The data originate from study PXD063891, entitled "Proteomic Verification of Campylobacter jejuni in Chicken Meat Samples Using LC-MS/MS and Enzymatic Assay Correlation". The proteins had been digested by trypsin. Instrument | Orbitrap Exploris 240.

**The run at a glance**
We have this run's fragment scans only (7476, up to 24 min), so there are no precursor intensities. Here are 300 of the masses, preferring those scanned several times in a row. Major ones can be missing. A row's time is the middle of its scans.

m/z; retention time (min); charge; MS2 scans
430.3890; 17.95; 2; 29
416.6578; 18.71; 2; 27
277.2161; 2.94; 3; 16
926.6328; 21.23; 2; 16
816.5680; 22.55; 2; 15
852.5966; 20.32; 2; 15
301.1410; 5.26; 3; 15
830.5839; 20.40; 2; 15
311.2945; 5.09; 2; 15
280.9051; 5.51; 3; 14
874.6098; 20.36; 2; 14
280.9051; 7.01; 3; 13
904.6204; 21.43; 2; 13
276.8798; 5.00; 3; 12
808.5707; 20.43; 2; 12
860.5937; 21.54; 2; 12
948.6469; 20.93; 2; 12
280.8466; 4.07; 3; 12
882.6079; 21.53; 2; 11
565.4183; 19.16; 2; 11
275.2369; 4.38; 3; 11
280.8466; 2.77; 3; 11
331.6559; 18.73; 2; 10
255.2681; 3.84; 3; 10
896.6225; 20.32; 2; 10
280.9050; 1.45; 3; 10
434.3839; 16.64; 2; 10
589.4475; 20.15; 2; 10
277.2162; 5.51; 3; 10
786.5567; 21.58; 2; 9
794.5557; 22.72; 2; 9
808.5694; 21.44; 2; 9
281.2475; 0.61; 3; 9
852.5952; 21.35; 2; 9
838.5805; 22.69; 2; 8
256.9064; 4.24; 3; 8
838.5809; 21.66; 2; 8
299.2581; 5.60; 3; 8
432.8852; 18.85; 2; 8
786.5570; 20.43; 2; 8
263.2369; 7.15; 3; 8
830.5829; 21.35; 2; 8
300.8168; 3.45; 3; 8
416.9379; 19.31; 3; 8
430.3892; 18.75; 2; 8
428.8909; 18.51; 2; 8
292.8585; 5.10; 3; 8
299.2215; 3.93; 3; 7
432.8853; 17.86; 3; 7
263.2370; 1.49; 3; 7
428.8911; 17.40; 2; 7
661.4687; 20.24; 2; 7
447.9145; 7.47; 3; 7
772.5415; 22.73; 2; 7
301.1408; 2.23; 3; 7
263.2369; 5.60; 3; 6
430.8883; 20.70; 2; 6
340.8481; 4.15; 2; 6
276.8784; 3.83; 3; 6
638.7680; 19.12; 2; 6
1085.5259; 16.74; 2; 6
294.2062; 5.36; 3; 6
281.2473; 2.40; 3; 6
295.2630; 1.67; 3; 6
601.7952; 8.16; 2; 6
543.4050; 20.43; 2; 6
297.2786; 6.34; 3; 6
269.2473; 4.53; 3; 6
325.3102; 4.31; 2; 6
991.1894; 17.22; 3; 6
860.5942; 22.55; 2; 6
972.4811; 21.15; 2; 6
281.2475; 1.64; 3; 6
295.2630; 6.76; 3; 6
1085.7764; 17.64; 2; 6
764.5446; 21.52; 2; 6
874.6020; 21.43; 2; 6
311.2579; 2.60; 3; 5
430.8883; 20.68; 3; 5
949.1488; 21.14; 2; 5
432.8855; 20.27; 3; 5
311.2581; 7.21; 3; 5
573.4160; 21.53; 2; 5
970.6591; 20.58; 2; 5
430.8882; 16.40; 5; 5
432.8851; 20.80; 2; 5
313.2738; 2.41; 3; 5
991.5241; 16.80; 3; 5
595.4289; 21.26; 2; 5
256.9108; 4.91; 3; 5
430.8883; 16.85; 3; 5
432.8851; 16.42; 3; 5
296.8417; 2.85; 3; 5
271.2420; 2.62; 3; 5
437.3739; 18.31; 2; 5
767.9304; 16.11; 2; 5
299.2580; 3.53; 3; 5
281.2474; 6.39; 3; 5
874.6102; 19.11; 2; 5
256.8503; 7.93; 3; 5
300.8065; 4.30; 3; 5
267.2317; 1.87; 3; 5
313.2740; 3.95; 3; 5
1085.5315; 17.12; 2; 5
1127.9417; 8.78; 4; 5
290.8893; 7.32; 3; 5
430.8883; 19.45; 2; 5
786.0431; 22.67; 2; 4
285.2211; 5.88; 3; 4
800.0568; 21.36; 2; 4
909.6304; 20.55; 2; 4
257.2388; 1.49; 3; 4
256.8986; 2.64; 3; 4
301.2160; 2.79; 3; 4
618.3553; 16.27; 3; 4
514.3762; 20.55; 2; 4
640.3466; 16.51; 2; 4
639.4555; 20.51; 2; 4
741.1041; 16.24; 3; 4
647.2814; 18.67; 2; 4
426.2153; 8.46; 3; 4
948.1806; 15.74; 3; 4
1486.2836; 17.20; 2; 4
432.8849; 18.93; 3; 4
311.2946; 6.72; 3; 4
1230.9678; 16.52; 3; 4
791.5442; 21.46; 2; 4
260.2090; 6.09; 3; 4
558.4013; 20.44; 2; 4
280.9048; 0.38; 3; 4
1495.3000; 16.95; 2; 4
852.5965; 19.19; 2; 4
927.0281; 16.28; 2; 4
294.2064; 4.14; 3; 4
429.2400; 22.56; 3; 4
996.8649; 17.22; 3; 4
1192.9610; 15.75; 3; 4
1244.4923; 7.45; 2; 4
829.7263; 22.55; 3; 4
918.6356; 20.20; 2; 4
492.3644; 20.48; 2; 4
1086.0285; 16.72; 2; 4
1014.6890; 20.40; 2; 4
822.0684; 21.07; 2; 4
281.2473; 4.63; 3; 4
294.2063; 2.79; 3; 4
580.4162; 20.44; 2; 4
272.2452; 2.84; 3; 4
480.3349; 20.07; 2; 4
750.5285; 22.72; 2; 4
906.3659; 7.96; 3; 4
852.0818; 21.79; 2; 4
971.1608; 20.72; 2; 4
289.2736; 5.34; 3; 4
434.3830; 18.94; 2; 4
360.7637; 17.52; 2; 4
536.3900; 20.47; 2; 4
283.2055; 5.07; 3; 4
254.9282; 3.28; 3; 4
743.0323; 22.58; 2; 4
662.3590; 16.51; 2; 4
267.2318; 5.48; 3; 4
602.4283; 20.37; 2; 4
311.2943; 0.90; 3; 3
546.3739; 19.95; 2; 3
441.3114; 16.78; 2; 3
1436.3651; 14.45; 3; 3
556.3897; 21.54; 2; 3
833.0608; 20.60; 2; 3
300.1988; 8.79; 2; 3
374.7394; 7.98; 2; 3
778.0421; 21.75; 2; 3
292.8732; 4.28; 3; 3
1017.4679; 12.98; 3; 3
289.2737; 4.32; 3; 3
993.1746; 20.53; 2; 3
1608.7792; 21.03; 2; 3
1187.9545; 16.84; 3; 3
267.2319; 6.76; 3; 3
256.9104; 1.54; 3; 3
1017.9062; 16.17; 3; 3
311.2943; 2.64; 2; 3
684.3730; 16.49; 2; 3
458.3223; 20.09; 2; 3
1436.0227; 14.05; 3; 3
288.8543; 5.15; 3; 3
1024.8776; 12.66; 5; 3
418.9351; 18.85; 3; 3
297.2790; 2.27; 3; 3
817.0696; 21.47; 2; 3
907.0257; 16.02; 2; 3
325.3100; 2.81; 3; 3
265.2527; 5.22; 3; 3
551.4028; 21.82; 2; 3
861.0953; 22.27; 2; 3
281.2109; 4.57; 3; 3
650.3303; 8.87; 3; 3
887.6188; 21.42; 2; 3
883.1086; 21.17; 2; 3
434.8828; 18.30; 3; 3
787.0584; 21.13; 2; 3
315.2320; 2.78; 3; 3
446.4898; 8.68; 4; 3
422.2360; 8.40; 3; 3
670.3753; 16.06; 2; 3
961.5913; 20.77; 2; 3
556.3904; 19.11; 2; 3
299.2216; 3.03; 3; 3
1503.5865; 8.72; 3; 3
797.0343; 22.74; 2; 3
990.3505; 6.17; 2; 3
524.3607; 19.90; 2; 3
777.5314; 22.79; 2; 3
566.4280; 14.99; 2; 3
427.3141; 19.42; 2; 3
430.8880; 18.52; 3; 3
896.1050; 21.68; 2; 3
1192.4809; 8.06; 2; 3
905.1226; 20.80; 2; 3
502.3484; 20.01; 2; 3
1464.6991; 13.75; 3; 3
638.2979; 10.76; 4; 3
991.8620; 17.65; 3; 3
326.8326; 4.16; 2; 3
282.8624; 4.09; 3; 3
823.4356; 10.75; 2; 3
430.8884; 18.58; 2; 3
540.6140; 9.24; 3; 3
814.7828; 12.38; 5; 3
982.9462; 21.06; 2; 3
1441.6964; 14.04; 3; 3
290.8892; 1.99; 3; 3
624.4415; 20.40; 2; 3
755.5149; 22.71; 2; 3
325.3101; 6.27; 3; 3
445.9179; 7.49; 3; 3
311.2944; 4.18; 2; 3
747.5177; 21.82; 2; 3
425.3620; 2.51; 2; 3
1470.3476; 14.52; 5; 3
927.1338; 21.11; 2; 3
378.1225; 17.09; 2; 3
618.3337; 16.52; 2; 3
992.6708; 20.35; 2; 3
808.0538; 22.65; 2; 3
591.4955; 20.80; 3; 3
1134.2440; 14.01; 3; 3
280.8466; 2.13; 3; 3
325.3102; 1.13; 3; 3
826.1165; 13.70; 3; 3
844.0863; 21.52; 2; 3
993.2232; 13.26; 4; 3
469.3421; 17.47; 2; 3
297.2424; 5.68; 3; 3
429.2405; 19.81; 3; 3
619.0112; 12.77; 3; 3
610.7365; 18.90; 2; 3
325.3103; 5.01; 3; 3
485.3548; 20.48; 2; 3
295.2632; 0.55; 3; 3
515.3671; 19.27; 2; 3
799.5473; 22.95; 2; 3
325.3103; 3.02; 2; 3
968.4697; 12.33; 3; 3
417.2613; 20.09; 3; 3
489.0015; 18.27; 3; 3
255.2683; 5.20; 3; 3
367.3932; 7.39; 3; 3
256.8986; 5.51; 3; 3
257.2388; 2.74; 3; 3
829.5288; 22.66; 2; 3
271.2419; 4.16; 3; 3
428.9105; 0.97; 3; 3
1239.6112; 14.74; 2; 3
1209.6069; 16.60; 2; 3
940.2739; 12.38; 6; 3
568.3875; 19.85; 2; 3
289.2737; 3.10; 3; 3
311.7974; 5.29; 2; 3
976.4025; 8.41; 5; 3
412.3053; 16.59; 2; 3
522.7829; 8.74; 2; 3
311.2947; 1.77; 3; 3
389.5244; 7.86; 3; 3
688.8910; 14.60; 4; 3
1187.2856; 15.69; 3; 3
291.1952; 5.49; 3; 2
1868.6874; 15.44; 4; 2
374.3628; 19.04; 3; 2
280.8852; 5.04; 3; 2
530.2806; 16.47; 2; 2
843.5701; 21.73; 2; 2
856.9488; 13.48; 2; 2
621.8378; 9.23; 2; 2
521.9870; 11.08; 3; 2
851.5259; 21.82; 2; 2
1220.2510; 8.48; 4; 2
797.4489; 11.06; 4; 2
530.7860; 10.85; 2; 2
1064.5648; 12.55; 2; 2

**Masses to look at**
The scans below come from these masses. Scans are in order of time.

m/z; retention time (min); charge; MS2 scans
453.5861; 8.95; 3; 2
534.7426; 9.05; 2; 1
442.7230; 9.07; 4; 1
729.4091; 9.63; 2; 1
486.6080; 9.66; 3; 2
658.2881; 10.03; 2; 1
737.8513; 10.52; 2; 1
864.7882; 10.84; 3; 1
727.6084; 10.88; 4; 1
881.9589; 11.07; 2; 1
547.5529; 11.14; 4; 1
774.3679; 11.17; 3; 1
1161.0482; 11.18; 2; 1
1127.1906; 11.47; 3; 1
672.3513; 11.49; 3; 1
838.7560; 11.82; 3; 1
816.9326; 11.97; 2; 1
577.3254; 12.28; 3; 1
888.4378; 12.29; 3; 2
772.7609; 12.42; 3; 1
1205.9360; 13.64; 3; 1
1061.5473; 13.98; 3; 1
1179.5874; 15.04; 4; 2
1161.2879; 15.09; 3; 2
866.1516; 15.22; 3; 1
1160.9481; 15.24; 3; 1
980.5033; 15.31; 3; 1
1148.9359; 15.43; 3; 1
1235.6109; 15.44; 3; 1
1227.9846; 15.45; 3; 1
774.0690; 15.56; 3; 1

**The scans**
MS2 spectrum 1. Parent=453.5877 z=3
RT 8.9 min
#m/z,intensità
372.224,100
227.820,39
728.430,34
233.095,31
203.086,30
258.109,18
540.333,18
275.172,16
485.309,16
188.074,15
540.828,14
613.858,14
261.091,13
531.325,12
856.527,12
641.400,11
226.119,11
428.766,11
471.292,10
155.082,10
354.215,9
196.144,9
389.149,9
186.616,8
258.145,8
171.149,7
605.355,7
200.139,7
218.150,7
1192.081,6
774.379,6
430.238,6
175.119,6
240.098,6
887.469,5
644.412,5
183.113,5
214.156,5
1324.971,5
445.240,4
Ions assigned:
- PG internal, 155.08
- y4++, 186.62
- y2-H2O, 200.14
- y2, 218.15
- PGA internal, 226.12
- a2, 233.10
- EQ-H2O internal, 240.10
- EQ internal, 258.11
- y3-NH3, 258.15
- b2, 261.09
- y3, 275.17
- y4-H2O, 354.22
- y4, 372.22
- b3, 389.15
- y9++, 428.77
- y5, 471.29
- y10++, 485.31
- y11-H2O++, 540.33
- y11-NH3++, 540.83
- y12++, 613.86
- y7, 641.40
- y8, 728.43
- b7, 774.38
- y9, 856.53
- b8, 887.47
Call: MEQIKSGLVPGAK as its M+1 isotope - confident, 99%

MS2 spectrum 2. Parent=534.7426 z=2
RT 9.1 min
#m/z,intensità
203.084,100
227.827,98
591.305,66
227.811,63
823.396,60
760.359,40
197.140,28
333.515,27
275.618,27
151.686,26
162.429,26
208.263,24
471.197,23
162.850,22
Ions assigned:
- y6, 823.40
Call: NMDIEYQR - tentative, 60%

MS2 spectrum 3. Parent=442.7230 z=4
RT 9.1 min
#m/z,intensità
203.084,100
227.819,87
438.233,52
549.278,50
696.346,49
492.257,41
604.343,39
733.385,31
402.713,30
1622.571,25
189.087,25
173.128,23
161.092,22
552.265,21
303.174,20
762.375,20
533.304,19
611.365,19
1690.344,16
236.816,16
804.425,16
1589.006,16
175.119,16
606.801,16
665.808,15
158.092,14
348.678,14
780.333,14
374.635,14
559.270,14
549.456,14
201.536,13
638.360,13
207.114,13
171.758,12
Ions assigned:
- y1-NH3, 158.09
- y1, 175.12
- y7++, 402.71
- y8++, 438.23
- y4, 533.30
- y14+++, 552.27
- y10-H2O++, 559.27
- y5, 604.34
- y6, 733.39
- b6, 762.38
- y7, 804.43
Call: LARYEEMAAEAEKTR - confident, 99%

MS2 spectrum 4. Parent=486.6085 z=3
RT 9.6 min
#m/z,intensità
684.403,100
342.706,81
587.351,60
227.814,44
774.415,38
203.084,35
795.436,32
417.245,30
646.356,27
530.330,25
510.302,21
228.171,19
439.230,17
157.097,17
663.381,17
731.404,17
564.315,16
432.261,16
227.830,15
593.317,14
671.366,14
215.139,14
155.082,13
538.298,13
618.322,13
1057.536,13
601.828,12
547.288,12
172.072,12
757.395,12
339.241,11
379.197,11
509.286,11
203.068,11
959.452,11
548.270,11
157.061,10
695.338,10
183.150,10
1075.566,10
Ions assigned:
- PG internal, 155.08
- b2, 157.10
- GN internal, 172.07
- a3, 228.17
- y7++, 342.71
- b7-NH3++, 379.20
- y4, 417.25
- GVKF internal, 432.26
- PGLGN internal, 439.23
- y5, 530.33
- PGLGNV internal, 538.30
- y6, 587.35
- y11-NH3++, 593.32
- y11++, 601.83
- b6, 646.36
- y13-NH3++, 671.37
- y7, 684.40
- b7-NH3, 757.40
- b7, 774.42
- y8-NH3, 795.44
- y10-NH3, 1057.54
Call: VGVKFDQPGLGNVK - confident, 99%

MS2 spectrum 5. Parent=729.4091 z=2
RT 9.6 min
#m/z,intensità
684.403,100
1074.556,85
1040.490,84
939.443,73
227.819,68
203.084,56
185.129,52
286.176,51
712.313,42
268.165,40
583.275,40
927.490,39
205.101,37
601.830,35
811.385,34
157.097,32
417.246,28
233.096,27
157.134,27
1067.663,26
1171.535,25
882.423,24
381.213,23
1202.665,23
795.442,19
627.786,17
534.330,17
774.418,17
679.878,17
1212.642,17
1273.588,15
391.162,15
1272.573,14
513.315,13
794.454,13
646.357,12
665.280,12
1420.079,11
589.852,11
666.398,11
The same neutral mass as scan 4, at another charge and at about the same time. Shared peaks include scan 4's b2, b6, b7, y4, y7 and y11++.
Ions assigned:
- b2, 157.10
- PGL internal, 268.17
- FDQ internal, 391.16
- y4, 417.25
- b5-H2O, 513.32
- y11++, 601.83
- b6, 646.36
- y13++, 679.88
- y7, 684.40
- b7, 774.42
- y8-NH3, 795.44
- y9, 927.49
- y10, 1074.56
- y11, 1202.67
- b12, 1212.64
Call: VGVKFDQPGLGNVK - confident, 99%

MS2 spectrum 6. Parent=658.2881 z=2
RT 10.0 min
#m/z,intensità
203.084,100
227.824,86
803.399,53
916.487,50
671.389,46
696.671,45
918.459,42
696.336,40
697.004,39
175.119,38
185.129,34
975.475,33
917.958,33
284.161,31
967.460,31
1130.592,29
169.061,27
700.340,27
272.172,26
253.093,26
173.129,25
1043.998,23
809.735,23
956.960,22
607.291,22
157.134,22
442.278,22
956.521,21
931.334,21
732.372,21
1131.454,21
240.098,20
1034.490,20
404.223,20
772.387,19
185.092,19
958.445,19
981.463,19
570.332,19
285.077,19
Ions assigned: -
Call: unknown

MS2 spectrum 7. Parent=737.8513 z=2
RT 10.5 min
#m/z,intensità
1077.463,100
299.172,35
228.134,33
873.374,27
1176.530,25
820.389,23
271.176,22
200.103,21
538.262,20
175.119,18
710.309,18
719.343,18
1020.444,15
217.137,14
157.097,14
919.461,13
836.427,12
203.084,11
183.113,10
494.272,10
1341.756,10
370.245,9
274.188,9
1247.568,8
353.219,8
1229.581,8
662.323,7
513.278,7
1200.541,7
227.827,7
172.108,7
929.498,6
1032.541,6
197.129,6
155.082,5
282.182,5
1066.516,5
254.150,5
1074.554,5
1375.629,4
Ions assigned:
- b2, 157.10
- y1, 175.12
- GAA internal, 200.10
- b3, 228.13
- a4, 271.18
- b4, 299.17
- y4, 538.26
- y6, 710.31
- y7, 873.37
- y8, 1020.44
- y9, 1077.46
- y10, 1176.53
- y11, 1247.57
- y13, 1375.63
Call: VGAAVGFYGDAYER - confident, 99%

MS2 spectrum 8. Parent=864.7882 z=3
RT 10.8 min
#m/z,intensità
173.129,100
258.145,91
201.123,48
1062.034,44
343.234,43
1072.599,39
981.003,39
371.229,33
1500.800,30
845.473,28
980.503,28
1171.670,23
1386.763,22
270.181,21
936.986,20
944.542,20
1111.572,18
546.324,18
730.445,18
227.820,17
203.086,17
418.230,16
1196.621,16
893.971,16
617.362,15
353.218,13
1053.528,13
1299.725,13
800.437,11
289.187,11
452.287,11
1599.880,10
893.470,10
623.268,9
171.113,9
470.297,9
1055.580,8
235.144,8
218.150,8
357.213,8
Ions assigned:
- GI internal, 171.11
- a2, 173.13
- b2, 201.12
- y2, 218.15
- b3, 258.15
- VGI internal, 270.18
- y3, 289.19
- a4, 343.23
- b4-H2O, 353.22
- y7-NH3++, 357.21
- b4, 371.23
- y4, 418.23
- b5-H2O, 452.29
- b5, 470.30
- y5, 546.32
- y6, 617.36
- y7, 730.45
- y15++, 800.44
- y8, 845.47
- y17++, 893.47
- y17++ M+1, 893.97
- y18++, 936.99
- y9, 944.54
- y19++, 980.50
- y19++ M+1, 981.00
- y20-NH3++, 1053.53
- y10-NH3, 1055.58
- y20++, 1062.03
- y10, 1072.60
- y21++, 1111.57
- y11, 1171.67
- y23++, 1196.62
- y12, 1299.73
- y13, 1386.76
- y14, 1500.80
- y15, 1599.88
Call: TVGIVYSSGEVNSQVQVDLAKEAAK - confident, 99%

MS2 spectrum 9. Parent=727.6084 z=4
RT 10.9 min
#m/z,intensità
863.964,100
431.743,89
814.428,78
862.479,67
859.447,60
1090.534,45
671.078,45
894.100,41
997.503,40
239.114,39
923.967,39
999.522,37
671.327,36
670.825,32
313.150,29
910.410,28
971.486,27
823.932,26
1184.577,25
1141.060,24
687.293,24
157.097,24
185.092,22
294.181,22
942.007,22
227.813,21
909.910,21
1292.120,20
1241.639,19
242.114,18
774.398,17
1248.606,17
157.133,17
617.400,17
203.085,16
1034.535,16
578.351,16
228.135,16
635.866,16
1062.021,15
Ions assigned:
- GV internal, 157.10
- PS internal, 185.09
- b3, 228.14
- PSG internal, 242.11
- PSGA internal, 313.15
- y7++, 431.74
- y25++++, 670.83
- y25++++ M+1, 671.08
- y25++++ M+2, 671.33
- y13++, 774.40
- y14++, 823.93
- y15++, 859.45
- y7, 862.48
- y25+++, 894.10
- y16++, 923.97
- y17++, 997.50
- y9, 1034.54
- y18++, 1062.02
- y19++, 1090.53
- y20++, 1141.06
- y21++, 1184.58
- y23++, 1248.61
- y24++, 1292.12
Call: AGVPSGASTGEFEAVELRDGDPERYLGK - confident, 99%

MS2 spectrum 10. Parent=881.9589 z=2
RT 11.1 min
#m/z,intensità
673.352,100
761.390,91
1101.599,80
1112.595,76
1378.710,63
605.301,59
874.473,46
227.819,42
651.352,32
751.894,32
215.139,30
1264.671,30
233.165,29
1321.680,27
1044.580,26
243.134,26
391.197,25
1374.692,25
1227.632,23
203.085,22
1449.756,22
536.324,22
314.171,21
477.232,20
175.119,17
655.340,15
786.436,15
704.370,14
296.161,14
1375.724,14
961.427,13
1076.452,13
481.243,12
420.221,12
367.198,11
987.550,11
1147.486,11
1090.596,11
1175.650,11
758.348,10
Ions assigned:
- y1, 175.12
- a2, 215.14
- b2, 243.13
- b3-H2O, 296.16
- b3, 314.17
- b4-H2O, 367.20
- YGGL internal, 391.20
- y4, 420.22
- b6-H2O, 481.24
- y6, 605.30
- y7, 704.37
- y17-H2O++, 751.89
- b9-H2O, 758.35
- y8, 761.39
- y9, 874.47
- y10, 987.55
- y11, 1044.58
- y12, 1101.60
- y13, 1264.67
- y14, 1321.68
- y15, 1378.71
- y16, 1449.76
Call: ELAAGGYGGLIGVGQGSTR - confident, 99%

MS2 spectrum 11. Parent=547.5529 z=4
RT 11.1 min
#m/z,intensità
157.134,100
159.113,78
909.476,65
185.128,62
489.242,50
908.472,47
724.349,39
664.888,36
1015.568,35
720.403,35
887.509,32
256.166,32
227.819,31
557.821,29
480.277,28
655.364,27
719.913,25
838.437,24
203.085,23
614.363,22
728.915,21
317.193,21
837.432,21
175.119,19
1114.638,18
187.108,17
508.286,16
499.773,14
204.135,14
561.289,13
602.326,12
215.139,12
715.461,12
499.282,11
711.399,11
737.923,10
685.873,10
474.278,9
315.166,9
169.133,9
Ions assigned:
- y1, 175.12
- y3, 317.19
- y5, 489.24
- y6, 602.33
- b11++, 664.89
- y12++, 685.87
- b12-H2O++, 720.40
Call: VAKYNQLLRIEEQLGDAAR - fairly confident, 90%

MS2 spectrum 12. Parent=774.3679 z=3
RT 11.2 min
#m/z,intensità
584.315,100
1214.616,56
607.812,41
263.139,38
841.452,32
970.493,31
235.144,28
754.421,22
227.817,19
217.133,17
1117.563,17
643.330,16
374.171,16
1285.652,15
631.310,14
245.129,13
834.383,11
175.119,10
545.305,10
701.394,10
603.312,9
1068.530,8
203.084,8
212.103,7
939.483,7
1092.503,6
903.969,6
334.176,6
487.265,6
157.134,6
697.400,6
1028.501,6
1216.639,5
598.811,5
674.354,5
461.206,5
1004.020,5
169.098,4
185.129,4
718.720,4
Ions assigned:
- y1, 175.12
- y4, 545.31
- y6, 701.39
- b8, 834.38
- y9-CH4SO, 1028.50
- y9, 1092.50
Call: MPSAVGYQPNLADEM(ox)GVLQER - fairly confident, 90%

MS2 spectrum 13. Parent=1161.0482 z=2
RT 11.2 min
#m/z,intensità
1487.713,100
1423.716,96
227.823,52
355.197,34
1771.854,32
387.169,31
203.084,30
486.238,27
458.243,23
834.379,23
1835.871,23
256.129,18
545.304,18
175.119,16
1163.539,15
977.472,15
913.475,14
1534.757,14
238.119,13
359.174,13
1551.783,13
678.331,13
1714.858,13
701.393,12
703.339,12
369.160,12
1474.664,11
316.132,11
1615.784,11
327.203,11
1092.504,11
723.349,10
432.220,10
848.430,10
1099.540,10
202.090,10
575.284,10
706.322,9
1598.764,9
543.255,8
Same neutral mass as scan 12, in a different charge state and at about the same time. Shared peaks include that scan's b8, y1, y4, y6 and y9.
Ions assigned:
- y1, 175.12
- PSA-H2O internal, 238.12
- PSA internal, 256.13
- b3, 316.13
- PSAV internal, 355.20
- a4, 359.17
- b4-H2O, 369.16
- b4, 387.17
- y3, 432.22
- a5, 458.24
- b5, 486.24
- b6, 543.26
- y4, 545.30
- PSAVGY internal, 575.28
- a7, 678.33
- y6, 701.39
- b7, 706.32
- b8, 834.38
- y7, 848.43
- y8-CH4SO, 913.48
- y8, 977.47
- y9, 1092.50
- y10-CH4SO, 1099.54
- y10, 1163.54
- y13-CH4SO, 1423.72
- y13, 1487.71
- y14-CH4SO, 1551.78
- y14, 1615.78
- y16-CH4SO, 1771.85
- y16, 1835.87
Call: MPSAVGYQPNLADEM(ox)GVLQER - confident, 99%

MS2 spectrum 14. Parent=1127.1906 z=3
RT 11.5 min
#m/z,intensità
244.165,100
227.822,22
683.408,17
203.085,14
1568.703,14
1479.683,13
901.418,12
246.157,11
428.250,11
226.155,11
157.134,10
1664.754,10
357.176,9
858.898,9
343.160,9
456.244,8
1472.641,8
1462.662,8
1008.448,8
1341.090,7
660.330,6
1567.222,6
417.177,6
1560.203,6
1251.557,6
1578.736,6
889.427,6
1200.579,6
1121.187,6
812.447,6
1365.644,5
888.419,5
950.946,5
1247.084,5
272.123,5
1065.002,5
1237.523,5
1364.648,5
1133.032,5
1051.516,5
Ions assigned: -
Call: no confident match

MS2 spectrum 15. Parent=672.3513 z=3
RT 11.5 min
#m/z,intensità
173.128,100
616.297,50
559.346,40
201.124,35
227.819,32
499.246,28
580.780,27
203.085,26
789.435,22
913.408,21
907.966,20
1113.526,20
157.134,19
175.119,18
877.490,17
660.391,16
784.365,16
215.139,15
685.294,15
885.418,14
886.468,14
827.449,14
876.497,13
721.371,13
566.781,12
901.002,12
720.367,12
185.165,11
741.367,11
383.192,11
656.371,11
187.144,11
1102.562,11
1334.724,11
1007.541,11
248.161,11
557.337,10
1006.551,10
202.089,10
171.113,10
Ions assigned:
- a2, 173.13
- b2, 201.12
- y2, 248.16
- y5, 559.35
- y6, 660.39
- y7, 789.44
- b8, 885.42
- y16++, 907.97
- b10, 1113.53
- y12, 1334.72
Call: TVLDDHGFVEIETPTLTK - fairly confident, 90%

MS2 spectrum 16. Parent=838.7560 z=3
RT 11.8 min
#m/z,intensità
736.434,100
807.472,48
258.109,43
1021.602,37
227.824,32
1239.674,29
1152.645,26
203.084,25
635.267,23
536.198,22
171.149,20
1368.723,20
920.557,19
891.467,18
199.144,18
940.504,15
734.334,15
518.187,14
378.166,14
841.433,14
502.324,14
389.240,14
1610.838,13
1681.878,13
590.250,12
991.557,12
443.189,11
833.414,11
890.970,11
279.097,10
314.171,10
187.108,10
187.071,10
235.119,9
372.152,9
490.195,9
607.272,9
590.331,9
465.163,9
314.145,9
Ions assigned:
- VV-CO internal, 171.15
- GE internal, 187.07
- VV internal, 199.14
- PH internal, 235.12
- b3, 258.11
- YD internal, 279.10
- AGGQ internal, 314.15
- DVV internal, 314.17
- GGQE internal, 372.15
- YDV internal, 378.17
- y3, 389.24
- GEYD internal, 465.16
- y4, 502.32
- b5-H2O, 518.19
- b5, 536.20
- PHLLE internal, 590.33
- a6, 607.27
- b6, 635.27
- b7, 734.33
- y6, 736.43
- y7, 807.47
- b8, 833.41
- y16++, 841.43
- y17++, 890.97
- y17++ M+1, 891.47
- y8, 920.56
- y18++, 940.50
- y9, 1021.60
- y10, 1152.65
- y11, 1239.67
- y12, 1368.72
- y15, 1610.84
- y16, 1681.88
Call: AGEYDVVVAGGQESMTLAPHLLEK - confident, 99%

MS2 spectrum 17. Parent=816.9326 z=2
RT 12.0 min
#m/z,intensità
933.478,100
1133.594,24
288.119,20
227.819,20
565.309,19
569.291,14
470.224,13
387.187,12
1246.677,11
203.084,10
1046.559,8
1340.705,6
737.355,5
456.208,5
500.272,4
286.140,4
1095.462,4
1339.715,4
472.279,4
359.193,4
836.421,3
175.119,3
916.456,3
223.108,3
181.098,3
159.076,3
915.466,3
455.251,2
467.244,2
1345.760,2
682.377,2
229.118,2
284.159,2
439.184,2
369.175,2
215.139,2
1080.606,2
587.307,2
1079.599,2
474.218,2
Ions assigned:
- b2, 159.08
- y1, 175.12
- EV internal, 229.12
- GEV internal, 286.14
- b3, 288.12
- a4, 359.19
- b4-H2O, 369.18
- b4, 387.19
- y9++, 467.24
- a5, 472.28
- b5, 500.27
- y5, 565.31
- b6-H2O, 569.29
- b6, 587.31
- b7-H2O, 682.38
- y7, 737.36
- y8, 836.42
- y9-H2O, 915.47
- y9-NH3, 916.46
- y9, 933.48
- y10, 1046.56
- y11, 1133.59
- y12, 1246.68
Call: TGEVLSIPVGDGYLGR - confident, 99%

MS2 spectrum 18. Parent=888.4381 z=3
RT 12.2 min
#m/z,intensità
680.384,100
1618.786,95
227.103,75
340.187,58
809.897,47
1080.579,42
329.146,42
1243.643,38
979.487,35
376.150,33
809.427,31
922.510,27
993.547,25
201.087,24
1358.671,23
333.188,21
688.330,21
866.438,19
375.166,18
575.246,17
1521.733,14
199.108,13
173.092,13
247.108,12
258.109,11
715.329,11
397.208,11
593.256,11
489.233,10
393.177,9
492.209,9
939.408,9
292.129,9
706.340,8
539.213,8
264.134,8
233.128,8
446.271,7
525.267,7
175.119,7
Ions assigned:
- a2, 173.09
- y1, 175.12
- PE-CO internal, 199.11
- b2, 201.09
- PE internal, 227.10
- EQ internal, 258.11
- QY-CO internal, 264.13
- QY internal, 292.13
- b3, 329.15
- y3, 333.19
- LPE internal, 340.19
- QYT-H2O internal, 375.17
- PYD internal, 376.15
- QYT internal, 393.18
- y4, 446.27
- LPYD internal, 489.23
- b4, 492.21
- PYDY internal, 539.21
- b5-H2O, 575.25
- b5, 593.26
- y6, 680.38
- b6-H2O, 688.33
- b6, 706.34
- PELPYD internal, 715.33
- y7, 809.43
- y14++, 809.90
- y15++, 866.44
- y8, 922.51
- y17++, 979.49
- y9, 993.55
- y10, 1080.58
- y11, 1243.64
- y12, 1358.67
- y13, 1521.73
- y14, 1618.79
Call: AEQYTLPELPYDYSALEPHISAR - confident, 99%

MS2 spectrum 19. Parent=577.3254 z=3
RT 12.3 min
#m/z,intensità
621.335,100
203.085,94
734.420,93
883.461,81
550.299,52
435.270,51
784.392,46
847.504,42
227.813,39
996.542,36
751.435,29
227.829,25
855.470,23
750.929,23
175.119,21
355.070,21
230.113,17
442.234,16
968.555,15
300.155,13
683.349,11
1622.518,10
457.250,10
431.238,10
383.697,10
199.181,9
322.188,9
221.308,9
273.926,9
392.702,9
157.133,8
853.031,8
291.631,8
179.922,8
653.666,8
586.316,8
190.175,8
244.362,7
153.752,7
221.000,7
Ions assigned:
- y1, 175.12
- b2, 230.11
- LAD internal, 300.16
- y2, 322.19
- b7-H2O++, 383.70
- b7++, 392.70
- y3, 435.27
- b8++, 442.23
- b4, 457.25
- y4, 550.30
- y5, 621.34
- b6, 683.35
- y6, 734.42
- y13++, 750.93
- y13++ M+1, 751.44
- b7, 784.39
- y7, 847.50
- a8, 855.47
- b8, 883.46
- a9, 968.56
- b9, 996.54
Call: TQARPETVILADLFR - confident, 99%

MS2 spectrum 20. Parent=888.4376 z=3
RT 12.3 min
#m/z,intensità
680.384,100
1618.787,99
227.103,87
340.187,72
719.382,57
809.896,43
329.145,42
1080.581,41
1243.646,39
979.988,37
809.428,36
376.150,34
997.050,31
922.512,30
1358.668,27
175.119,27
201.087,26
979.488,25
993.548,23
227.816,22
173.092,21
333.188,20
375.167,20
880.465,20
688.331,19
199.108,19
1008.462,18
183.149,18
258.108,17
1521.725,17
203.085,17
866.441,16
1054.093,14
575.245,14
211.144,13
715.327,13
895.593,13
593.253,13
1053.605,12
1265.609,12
The same precursor as scan 18 and at about the same time. Shared peaks include that scan's y10, y11, y12, y13, y14, y14++, y15++ and y17++.
Ions assigned:
- a2, 173.09
- y1, 175.12
- LP-CO internal, 183.15
- PE-CO internal, 199.11
- b2, 201.09
- LP internal, 211.14
- PE internal, 227.10
- EQ internal, 258.11
- b3, 329.15
- y3, 333.19
- LPE internal, 340.19
- PYD internal, 376.15
- b5-H2O, 575.25
- b5, 593.25
- y6, 680.38
- b6-H2O, 688.33
- PELPYD internal, 715.33
- y7, 809.43
- y14++, 809.90
- y15++, 866.44
- y8, 922.51
- y17++, 979.49
- y17++ M+1, 979.99
- y9, 993.55
- y10, 1080.58
- y11, 1243.65
- y12, 1358.67
- y13, 1521.73
- y14, 1618.79
Call: AEQYTLPELPYDYSALEPHISAR - confident, 99%

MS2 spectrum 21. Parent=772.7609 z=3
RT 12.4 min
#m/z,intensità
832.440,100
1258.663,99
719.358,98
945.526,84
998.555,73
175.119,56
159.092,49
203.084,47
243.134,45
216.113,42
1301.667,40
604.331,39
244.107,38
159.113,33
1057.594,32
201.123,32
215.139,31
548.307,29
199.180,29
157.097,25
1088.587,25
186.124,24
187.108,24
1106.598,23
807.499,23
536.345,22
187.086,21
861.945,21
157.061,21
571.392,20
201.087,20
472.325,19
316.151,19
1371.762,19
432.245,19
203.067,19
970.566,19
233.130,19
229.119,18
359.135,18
Ions assigned:
- y3++, 159.11
- y2-NH3, 201.12
- SD internal, 203.07
- LE-CO internal, 215.14
- LD internal, 229.12
- LE internal, 243.13
- y4, 432.25
- b11++, 548.31
- y6, 604.33
- y7, 719.36
- y8, 832.44
- y9, 945.53
- b10, 998.56
- b12, 1258.66
- b13, 1371.76
Call: KVVLELGGSDPYILLDTADVAK - fairly confident, 90%

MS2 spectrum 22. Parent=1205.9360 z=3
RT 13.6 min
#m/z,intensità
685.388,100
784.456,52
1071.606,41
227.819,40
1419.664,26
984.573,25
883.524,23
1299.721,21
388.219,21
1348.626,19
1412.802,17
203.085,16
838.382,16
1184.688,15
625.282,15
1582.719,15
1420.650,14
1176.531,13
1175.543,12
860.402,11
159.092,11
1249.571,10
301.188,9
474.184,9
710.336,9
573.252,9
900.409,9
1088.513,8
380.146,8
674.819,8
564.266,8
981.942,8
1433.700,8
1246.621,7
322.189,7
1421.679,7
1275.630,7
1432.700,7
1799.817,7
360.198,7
Ions assigned:
- imm(W), 159.09
- y3, 301.19
- YSE internal, 380.15
- y4, 388.22
- b11++, 625.28
- b12++, 674.82
- y7, 685.39
- b13++, 710.34
- y8, 784.46
- b7, 838.38
- y9, 883.52
- y10, 984.57
- y11, 1071.61
- y12, 1184.69
- y13, 1299.72
- b12, 1348.63
- y14, 1412.80
- b13, 1419.66
- b14, 1582.72
Call: TQGLWHDPANEVAYSEYLELDLSTVVPSISGPK - fairly confident, 90%

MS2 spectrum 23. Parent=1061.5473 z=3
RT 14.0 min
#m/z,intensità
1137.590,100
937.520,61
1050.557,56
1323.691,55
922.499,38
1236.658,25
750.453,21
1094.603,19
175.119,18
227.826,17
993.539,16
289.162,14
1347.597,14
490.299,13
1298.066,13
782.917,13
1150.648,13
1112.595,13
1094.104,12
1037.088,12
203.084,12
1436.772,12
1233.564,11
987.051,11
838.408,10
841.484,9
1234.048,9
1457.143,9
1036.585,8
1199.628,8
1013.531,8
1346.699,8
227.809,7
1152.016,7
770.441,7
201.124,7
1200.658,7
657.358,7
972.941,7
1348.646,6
Ions assigned:
- y1, 175.12
- LS internal, 201.12
- y4, 490.30
- b7, 657.36
- y6, 750.45
- b8, 770.44
- b17++, 838.41
- b9, 841.48
- y8, 922.50
- y9, 993.54
- b11, 1013.53
- y10, 1050.56
- b12, 1112.60
- y11, 1137.59
- b13, 1199.63
- y12, 1236.66
- y13, 1323.69
- b14, 1346.70
- y14, 1436.77
Call: IKEAGGTIAGDVSFVDDALSVSGAGDFLTTLR - confident, 99%

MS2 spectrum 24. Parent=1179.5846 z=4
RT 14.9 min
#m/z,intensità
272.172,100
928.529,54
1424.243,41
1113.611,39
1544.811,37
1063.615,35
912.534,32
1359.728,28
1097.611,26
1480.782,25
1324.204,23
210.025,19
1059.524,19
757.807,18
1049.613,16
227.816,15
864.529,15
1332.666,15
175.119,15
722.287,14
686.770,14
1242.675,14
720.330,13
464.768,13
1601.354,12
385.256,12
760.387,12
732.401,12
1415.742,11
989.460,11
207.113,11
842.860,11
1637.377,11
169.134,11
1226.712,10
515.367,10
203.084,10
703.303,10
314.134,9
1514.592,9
Ions assigned: -
Call: no reliable match

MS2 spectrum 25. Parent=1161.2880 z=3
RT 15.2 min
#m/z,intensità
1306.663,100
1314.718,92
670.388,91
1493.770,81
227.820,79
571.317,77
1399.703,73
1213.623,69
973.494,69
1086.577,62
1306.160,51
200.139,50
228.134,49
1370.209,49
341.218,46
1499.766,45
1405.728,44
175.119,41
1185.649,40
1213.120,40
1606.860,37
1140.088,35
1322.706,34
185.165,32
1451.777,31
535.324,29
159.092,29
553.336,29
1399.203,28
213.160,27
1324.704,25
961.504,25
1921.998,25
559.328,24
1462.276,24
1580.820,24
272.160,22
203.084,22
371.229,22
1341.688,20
Ions assigned:
- imm(W), 159.09
- y1, 175.12
- a2, 185.17
- b2, 213.16
- LTG internal, 272.16
- b4, 371.23
- b6-H2O, 553.34
- y5, 571.32
- y6, 670.39
- y18++, 961.50
- y9, 973.49
- y10, 1086.58
- b20-NH3++, 1140.09
- y11, 1185.65
- y22++, 1213.12
- y22++ M+1, 1213.62
- y23++, 1306.16
- y23++ M+1, 1306.66
- y12, 1322.71
- y24++, 1399.20
- y24++ M+1, 1399.70
- y14, 1493.77
- y15, 1606.86
- y18, 1922.00
Call: VLTGLSLWWFDQLSEVIGNHVISTDVPEAVR as its M+1 isotope - fairly confident, 90% / VLTGLSLWWFDQ(deam)LSEVIGNHVISTDVPEAVR - doubtful, 5%
The 1 Da shift has two readings: isotope or deamidation.

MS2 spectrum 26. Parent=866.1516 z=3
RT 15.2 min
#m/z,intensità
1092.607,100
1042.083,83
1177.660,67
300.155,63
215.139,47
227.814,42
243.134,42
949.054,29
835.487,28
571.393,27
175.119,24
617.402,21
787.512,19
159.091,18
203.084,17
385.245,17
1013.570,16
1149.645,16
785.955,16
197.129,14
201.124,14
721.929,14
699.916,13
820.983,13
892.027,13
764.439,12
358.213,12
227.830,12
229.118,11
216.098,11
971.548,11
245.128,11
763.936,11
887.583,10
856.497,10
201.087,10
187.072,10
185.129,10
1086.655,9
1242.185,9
Ions assigned:
- y1, 175.12
- AL internal, 185.13
- EG internal, 187.07
- VE-CO internal, 201.12
- a2, 215.14
- VE internal, 229.12
- b2, 243.13
- b3, 300.16
- y5, 571.39
- y13++, 785.96
- y14++, 835.49
- y15++, 892.03
- y16++, 949.05
- y17++, 1013.57
- y18++, 1042.08
- y9, 1086.66
- y19++, 1092.61
- y21++, 1177.66
- y22++, 1242.19
Call: LEGLTGENLVELLEMRLDALVLR - confident, 99%

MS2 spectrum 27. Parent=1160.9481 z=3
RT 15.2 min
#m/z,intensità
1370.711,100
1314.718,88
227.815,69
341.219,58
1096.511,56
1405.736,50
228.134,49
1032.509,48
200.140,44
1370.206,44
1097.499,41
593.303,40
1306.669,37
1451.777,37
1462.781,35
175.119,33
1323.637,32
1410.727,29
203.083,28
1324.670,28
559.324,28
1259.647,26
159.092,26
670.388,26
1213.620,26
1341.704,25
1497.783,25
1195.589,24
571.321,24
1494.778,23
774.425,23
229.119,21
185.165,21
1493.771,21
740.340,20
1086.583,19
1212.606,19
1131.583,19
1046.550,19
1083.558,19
Ions assigned:
- imm(W), 159.09
- y1, 175.12
- a2, 185.17
- y5, 571.32
- y6, 670.39
- y10, 1086.58
- y14, 1493.77
- y14 M+1, 1494.78
Call: VLTGLSLWWFDQLSEVIGNHVISTDVPEAVR - tentative, 60%

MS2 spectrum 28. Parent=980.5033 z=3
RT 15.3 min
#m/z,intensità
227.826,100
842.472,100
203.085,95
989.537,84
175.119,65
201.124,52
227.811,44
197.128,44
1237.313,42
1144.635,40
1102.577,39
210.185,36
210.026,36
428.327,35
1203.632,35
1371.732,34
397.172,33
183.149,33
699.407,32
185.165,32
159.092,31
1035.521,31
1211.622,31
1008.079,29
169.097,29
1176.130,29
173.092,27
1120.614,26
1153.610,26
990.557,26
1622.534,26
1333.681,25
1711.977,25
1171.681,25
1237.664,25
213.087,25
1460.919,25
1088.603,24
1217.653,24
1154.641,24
Ions assigned:
- y1, 175.12
- y8, 842.47
- y9, 989.54
- y10, 1088.60
- y11, 1217.65
Call: VAFLLQGVENMYEIDEVFPVIAEASR - tentative, 60%

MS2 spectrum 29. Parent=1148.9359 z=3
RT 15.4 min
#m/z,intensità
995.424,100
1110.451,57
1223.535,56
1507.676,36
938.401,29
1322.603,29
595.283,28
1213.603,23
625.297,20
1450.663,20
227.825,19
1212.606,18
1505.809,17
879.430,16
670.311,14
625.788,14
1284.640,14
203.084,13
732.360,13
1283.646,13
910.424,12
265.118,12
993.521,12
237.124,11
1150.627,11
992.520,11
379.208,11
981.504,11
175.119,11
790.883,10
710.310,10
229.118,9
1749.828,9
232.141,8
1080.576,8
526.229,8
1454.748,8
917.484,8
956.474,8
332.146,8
Ions assigned:
- y9, 981.50
- y10, 1080.58
- b12, 1150.63
- y22++, 1212.61
- y14, 1505.81
Call: IAAGGPILAEQEIDDVFSLPTQVVGSGEMFLLK - tentative, 60%

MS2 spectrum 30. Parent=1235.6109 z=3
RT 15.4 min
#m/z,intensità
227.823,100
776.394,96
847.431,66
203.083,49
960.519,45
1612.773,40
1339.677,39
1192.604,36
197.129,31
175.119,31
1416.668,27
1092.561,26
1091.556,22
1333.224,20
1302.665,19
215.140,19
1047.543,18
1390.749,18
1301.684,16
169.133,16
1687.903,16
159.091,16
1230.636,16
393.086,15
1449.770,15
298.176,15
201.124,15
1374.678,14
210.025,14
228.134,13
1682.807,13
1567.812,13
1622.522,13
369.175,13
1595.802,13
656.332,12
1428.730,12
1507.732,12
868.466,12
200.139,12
Ions assigned:
- PV-CO internal, 169.13
- y1, 175.12
- PV internal, 197.13
- VT internal, 201.12
- PLS internal, 298.18
- y6, 776.39
- y7, 847.43
- y8, 960.52
- y9, 1091.56
- y9 M+1, 1092.56
- y10, 1192.60
- y11, 1339.68
- b14, 1416.67
- b16, 1612.77
- y14, 1682.81
Call: HTPGVTGFVGNAYDPVPLSIDEVFTMLAPVFEER - fairly confident, 90%

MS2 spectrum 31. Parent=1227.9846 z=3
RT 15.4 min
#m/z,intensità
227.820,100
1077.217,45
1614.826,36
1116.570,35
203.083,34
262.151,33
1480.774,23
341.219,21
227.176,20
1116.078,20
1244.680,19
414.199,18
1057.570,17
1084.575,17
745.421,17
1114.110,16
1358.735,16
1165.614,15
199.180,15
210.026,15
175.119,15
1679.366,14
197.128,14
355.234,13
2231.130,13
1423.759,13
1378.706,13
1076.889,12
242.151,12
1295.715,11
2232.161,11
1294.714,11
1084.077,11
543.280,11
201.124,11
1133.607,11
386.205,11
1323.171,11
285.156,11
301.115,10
Ions assigned:
- y1, 175.12
- a2, 199.18
- b2, 227.18
- AGL internal, 242.15
- y2, 262.15
- LVGA internal, 341.22
- y7, 745.42
- y23++, 1244.68
- y30++, 1614.83
Call: ILVGAPGDDEQVYVLSQELIDAGLRLGDAVVVDSR - tentative, 60%

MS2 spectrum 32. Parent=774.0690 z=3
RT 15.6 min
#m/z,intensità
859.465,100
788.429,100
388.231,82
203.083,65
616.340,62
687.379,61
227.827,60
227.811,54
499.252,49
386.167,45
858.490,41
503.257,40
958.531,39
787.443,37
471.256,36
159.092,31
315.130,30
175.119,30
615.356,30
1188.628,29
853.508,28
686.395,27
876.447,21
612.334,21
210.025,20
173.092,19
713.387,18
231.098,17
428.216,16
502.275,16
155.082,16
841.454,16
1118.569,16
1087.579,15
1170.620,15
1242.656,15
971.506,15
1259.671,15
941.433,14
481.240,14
Ions assigned:
- imm(W), 159.09
- y1, 175.12
- b4, 315.13
- b5, 386.17
- a6, 471.26
- b6-H2O, 481.24
- b6, 499.25
- b7, 612.33
- b8, 713.39
- y8, 858.49
- b9, 876.45
- y20-H2O++, 1087.58
- y11-NH3, 1170.62
Call: AGADAILTYWATEVARQLTGGR - fairly confident, 90%

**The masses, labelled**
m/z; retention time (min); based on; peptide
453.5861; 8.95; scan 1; MEQIKSGLVPGAK as its M+1 isotope
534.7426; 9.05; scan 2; NMDIEYQR (uncertain)
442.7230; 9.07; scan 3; LARYEEMAAEAEKTR
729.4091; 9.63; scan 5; VGVKFDQPGLGNVK
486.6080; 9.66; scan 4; VGVKFDQPGLGNVK
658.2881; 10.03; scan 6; no label
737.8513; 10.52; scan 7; VGAAVGFYGDAYER
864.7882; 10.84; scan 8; TVGIVYSSGEVNSQVQVDLAKEAAK
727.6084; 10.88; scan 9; AGVPSGASTGEFEAVELRDGDPERYLGK
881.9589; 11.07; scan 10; ELAAGGYGGLIGVGQGSTR
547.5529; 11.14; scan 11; VAKYNQLLRIEEQLGDAAR
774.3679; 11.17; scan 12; MPSAVGYQPNLADEM(ox)GVLQER
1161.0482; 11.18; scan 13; MPSAVGYQPNLADEM(ox)GVLQER
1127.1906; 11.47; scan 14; no label
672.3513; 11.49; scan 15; TVLDDHGFVEIETPTLTK
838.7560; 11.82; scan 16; AGEYDVVVAGGQESMTLAPHLLEK
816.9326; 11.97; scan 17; TGEVLSIPVGDGYLGR
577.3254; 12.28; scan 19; TQARPETVILADLFR
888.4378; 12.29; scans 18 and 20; AEQYTLPELPYDYSALEPHISAR
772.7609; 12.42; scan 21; KVVLELGGSDPYILLDTADVAK
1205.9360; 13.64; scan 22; TQGLWHDPANEVAYSEYLELDLSTVVPSISGPK
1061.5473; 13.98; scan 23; IKEAGGTIAGDVSFVDDALSVSGAGDFLTTLR
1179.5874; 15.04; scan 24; no label
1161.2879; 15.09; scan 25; VLTGLSLWWFDQLSEVIGNHVISTDVPEAVR as its M+1 isotope
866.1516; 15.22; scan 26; LEGLTGENLVELLEMRLDALVLR
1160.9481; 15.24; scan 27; VLTGLSLWWFDQLSEVIGNHVISTDVPEAVR (uncertain)
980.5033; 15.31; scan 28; VAFLLQGVENMYEIDEVFPVIAEASR (uncertain)
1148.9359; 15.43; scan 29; IAAGGPILAEQEIDDVFSLPTQVVGSGEMFLLK (uncertain)
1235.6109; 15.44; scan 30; HTPGVTGFVGNAYDPVPLSIDEVFTMLAPVFEER
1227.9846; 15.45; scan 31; ILVGAPGDDEQVYVLSQELIDAGLRLGDAVVVDSR (uncertain)
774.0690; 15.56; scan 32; AGADAILTYWATEVARQLTGGR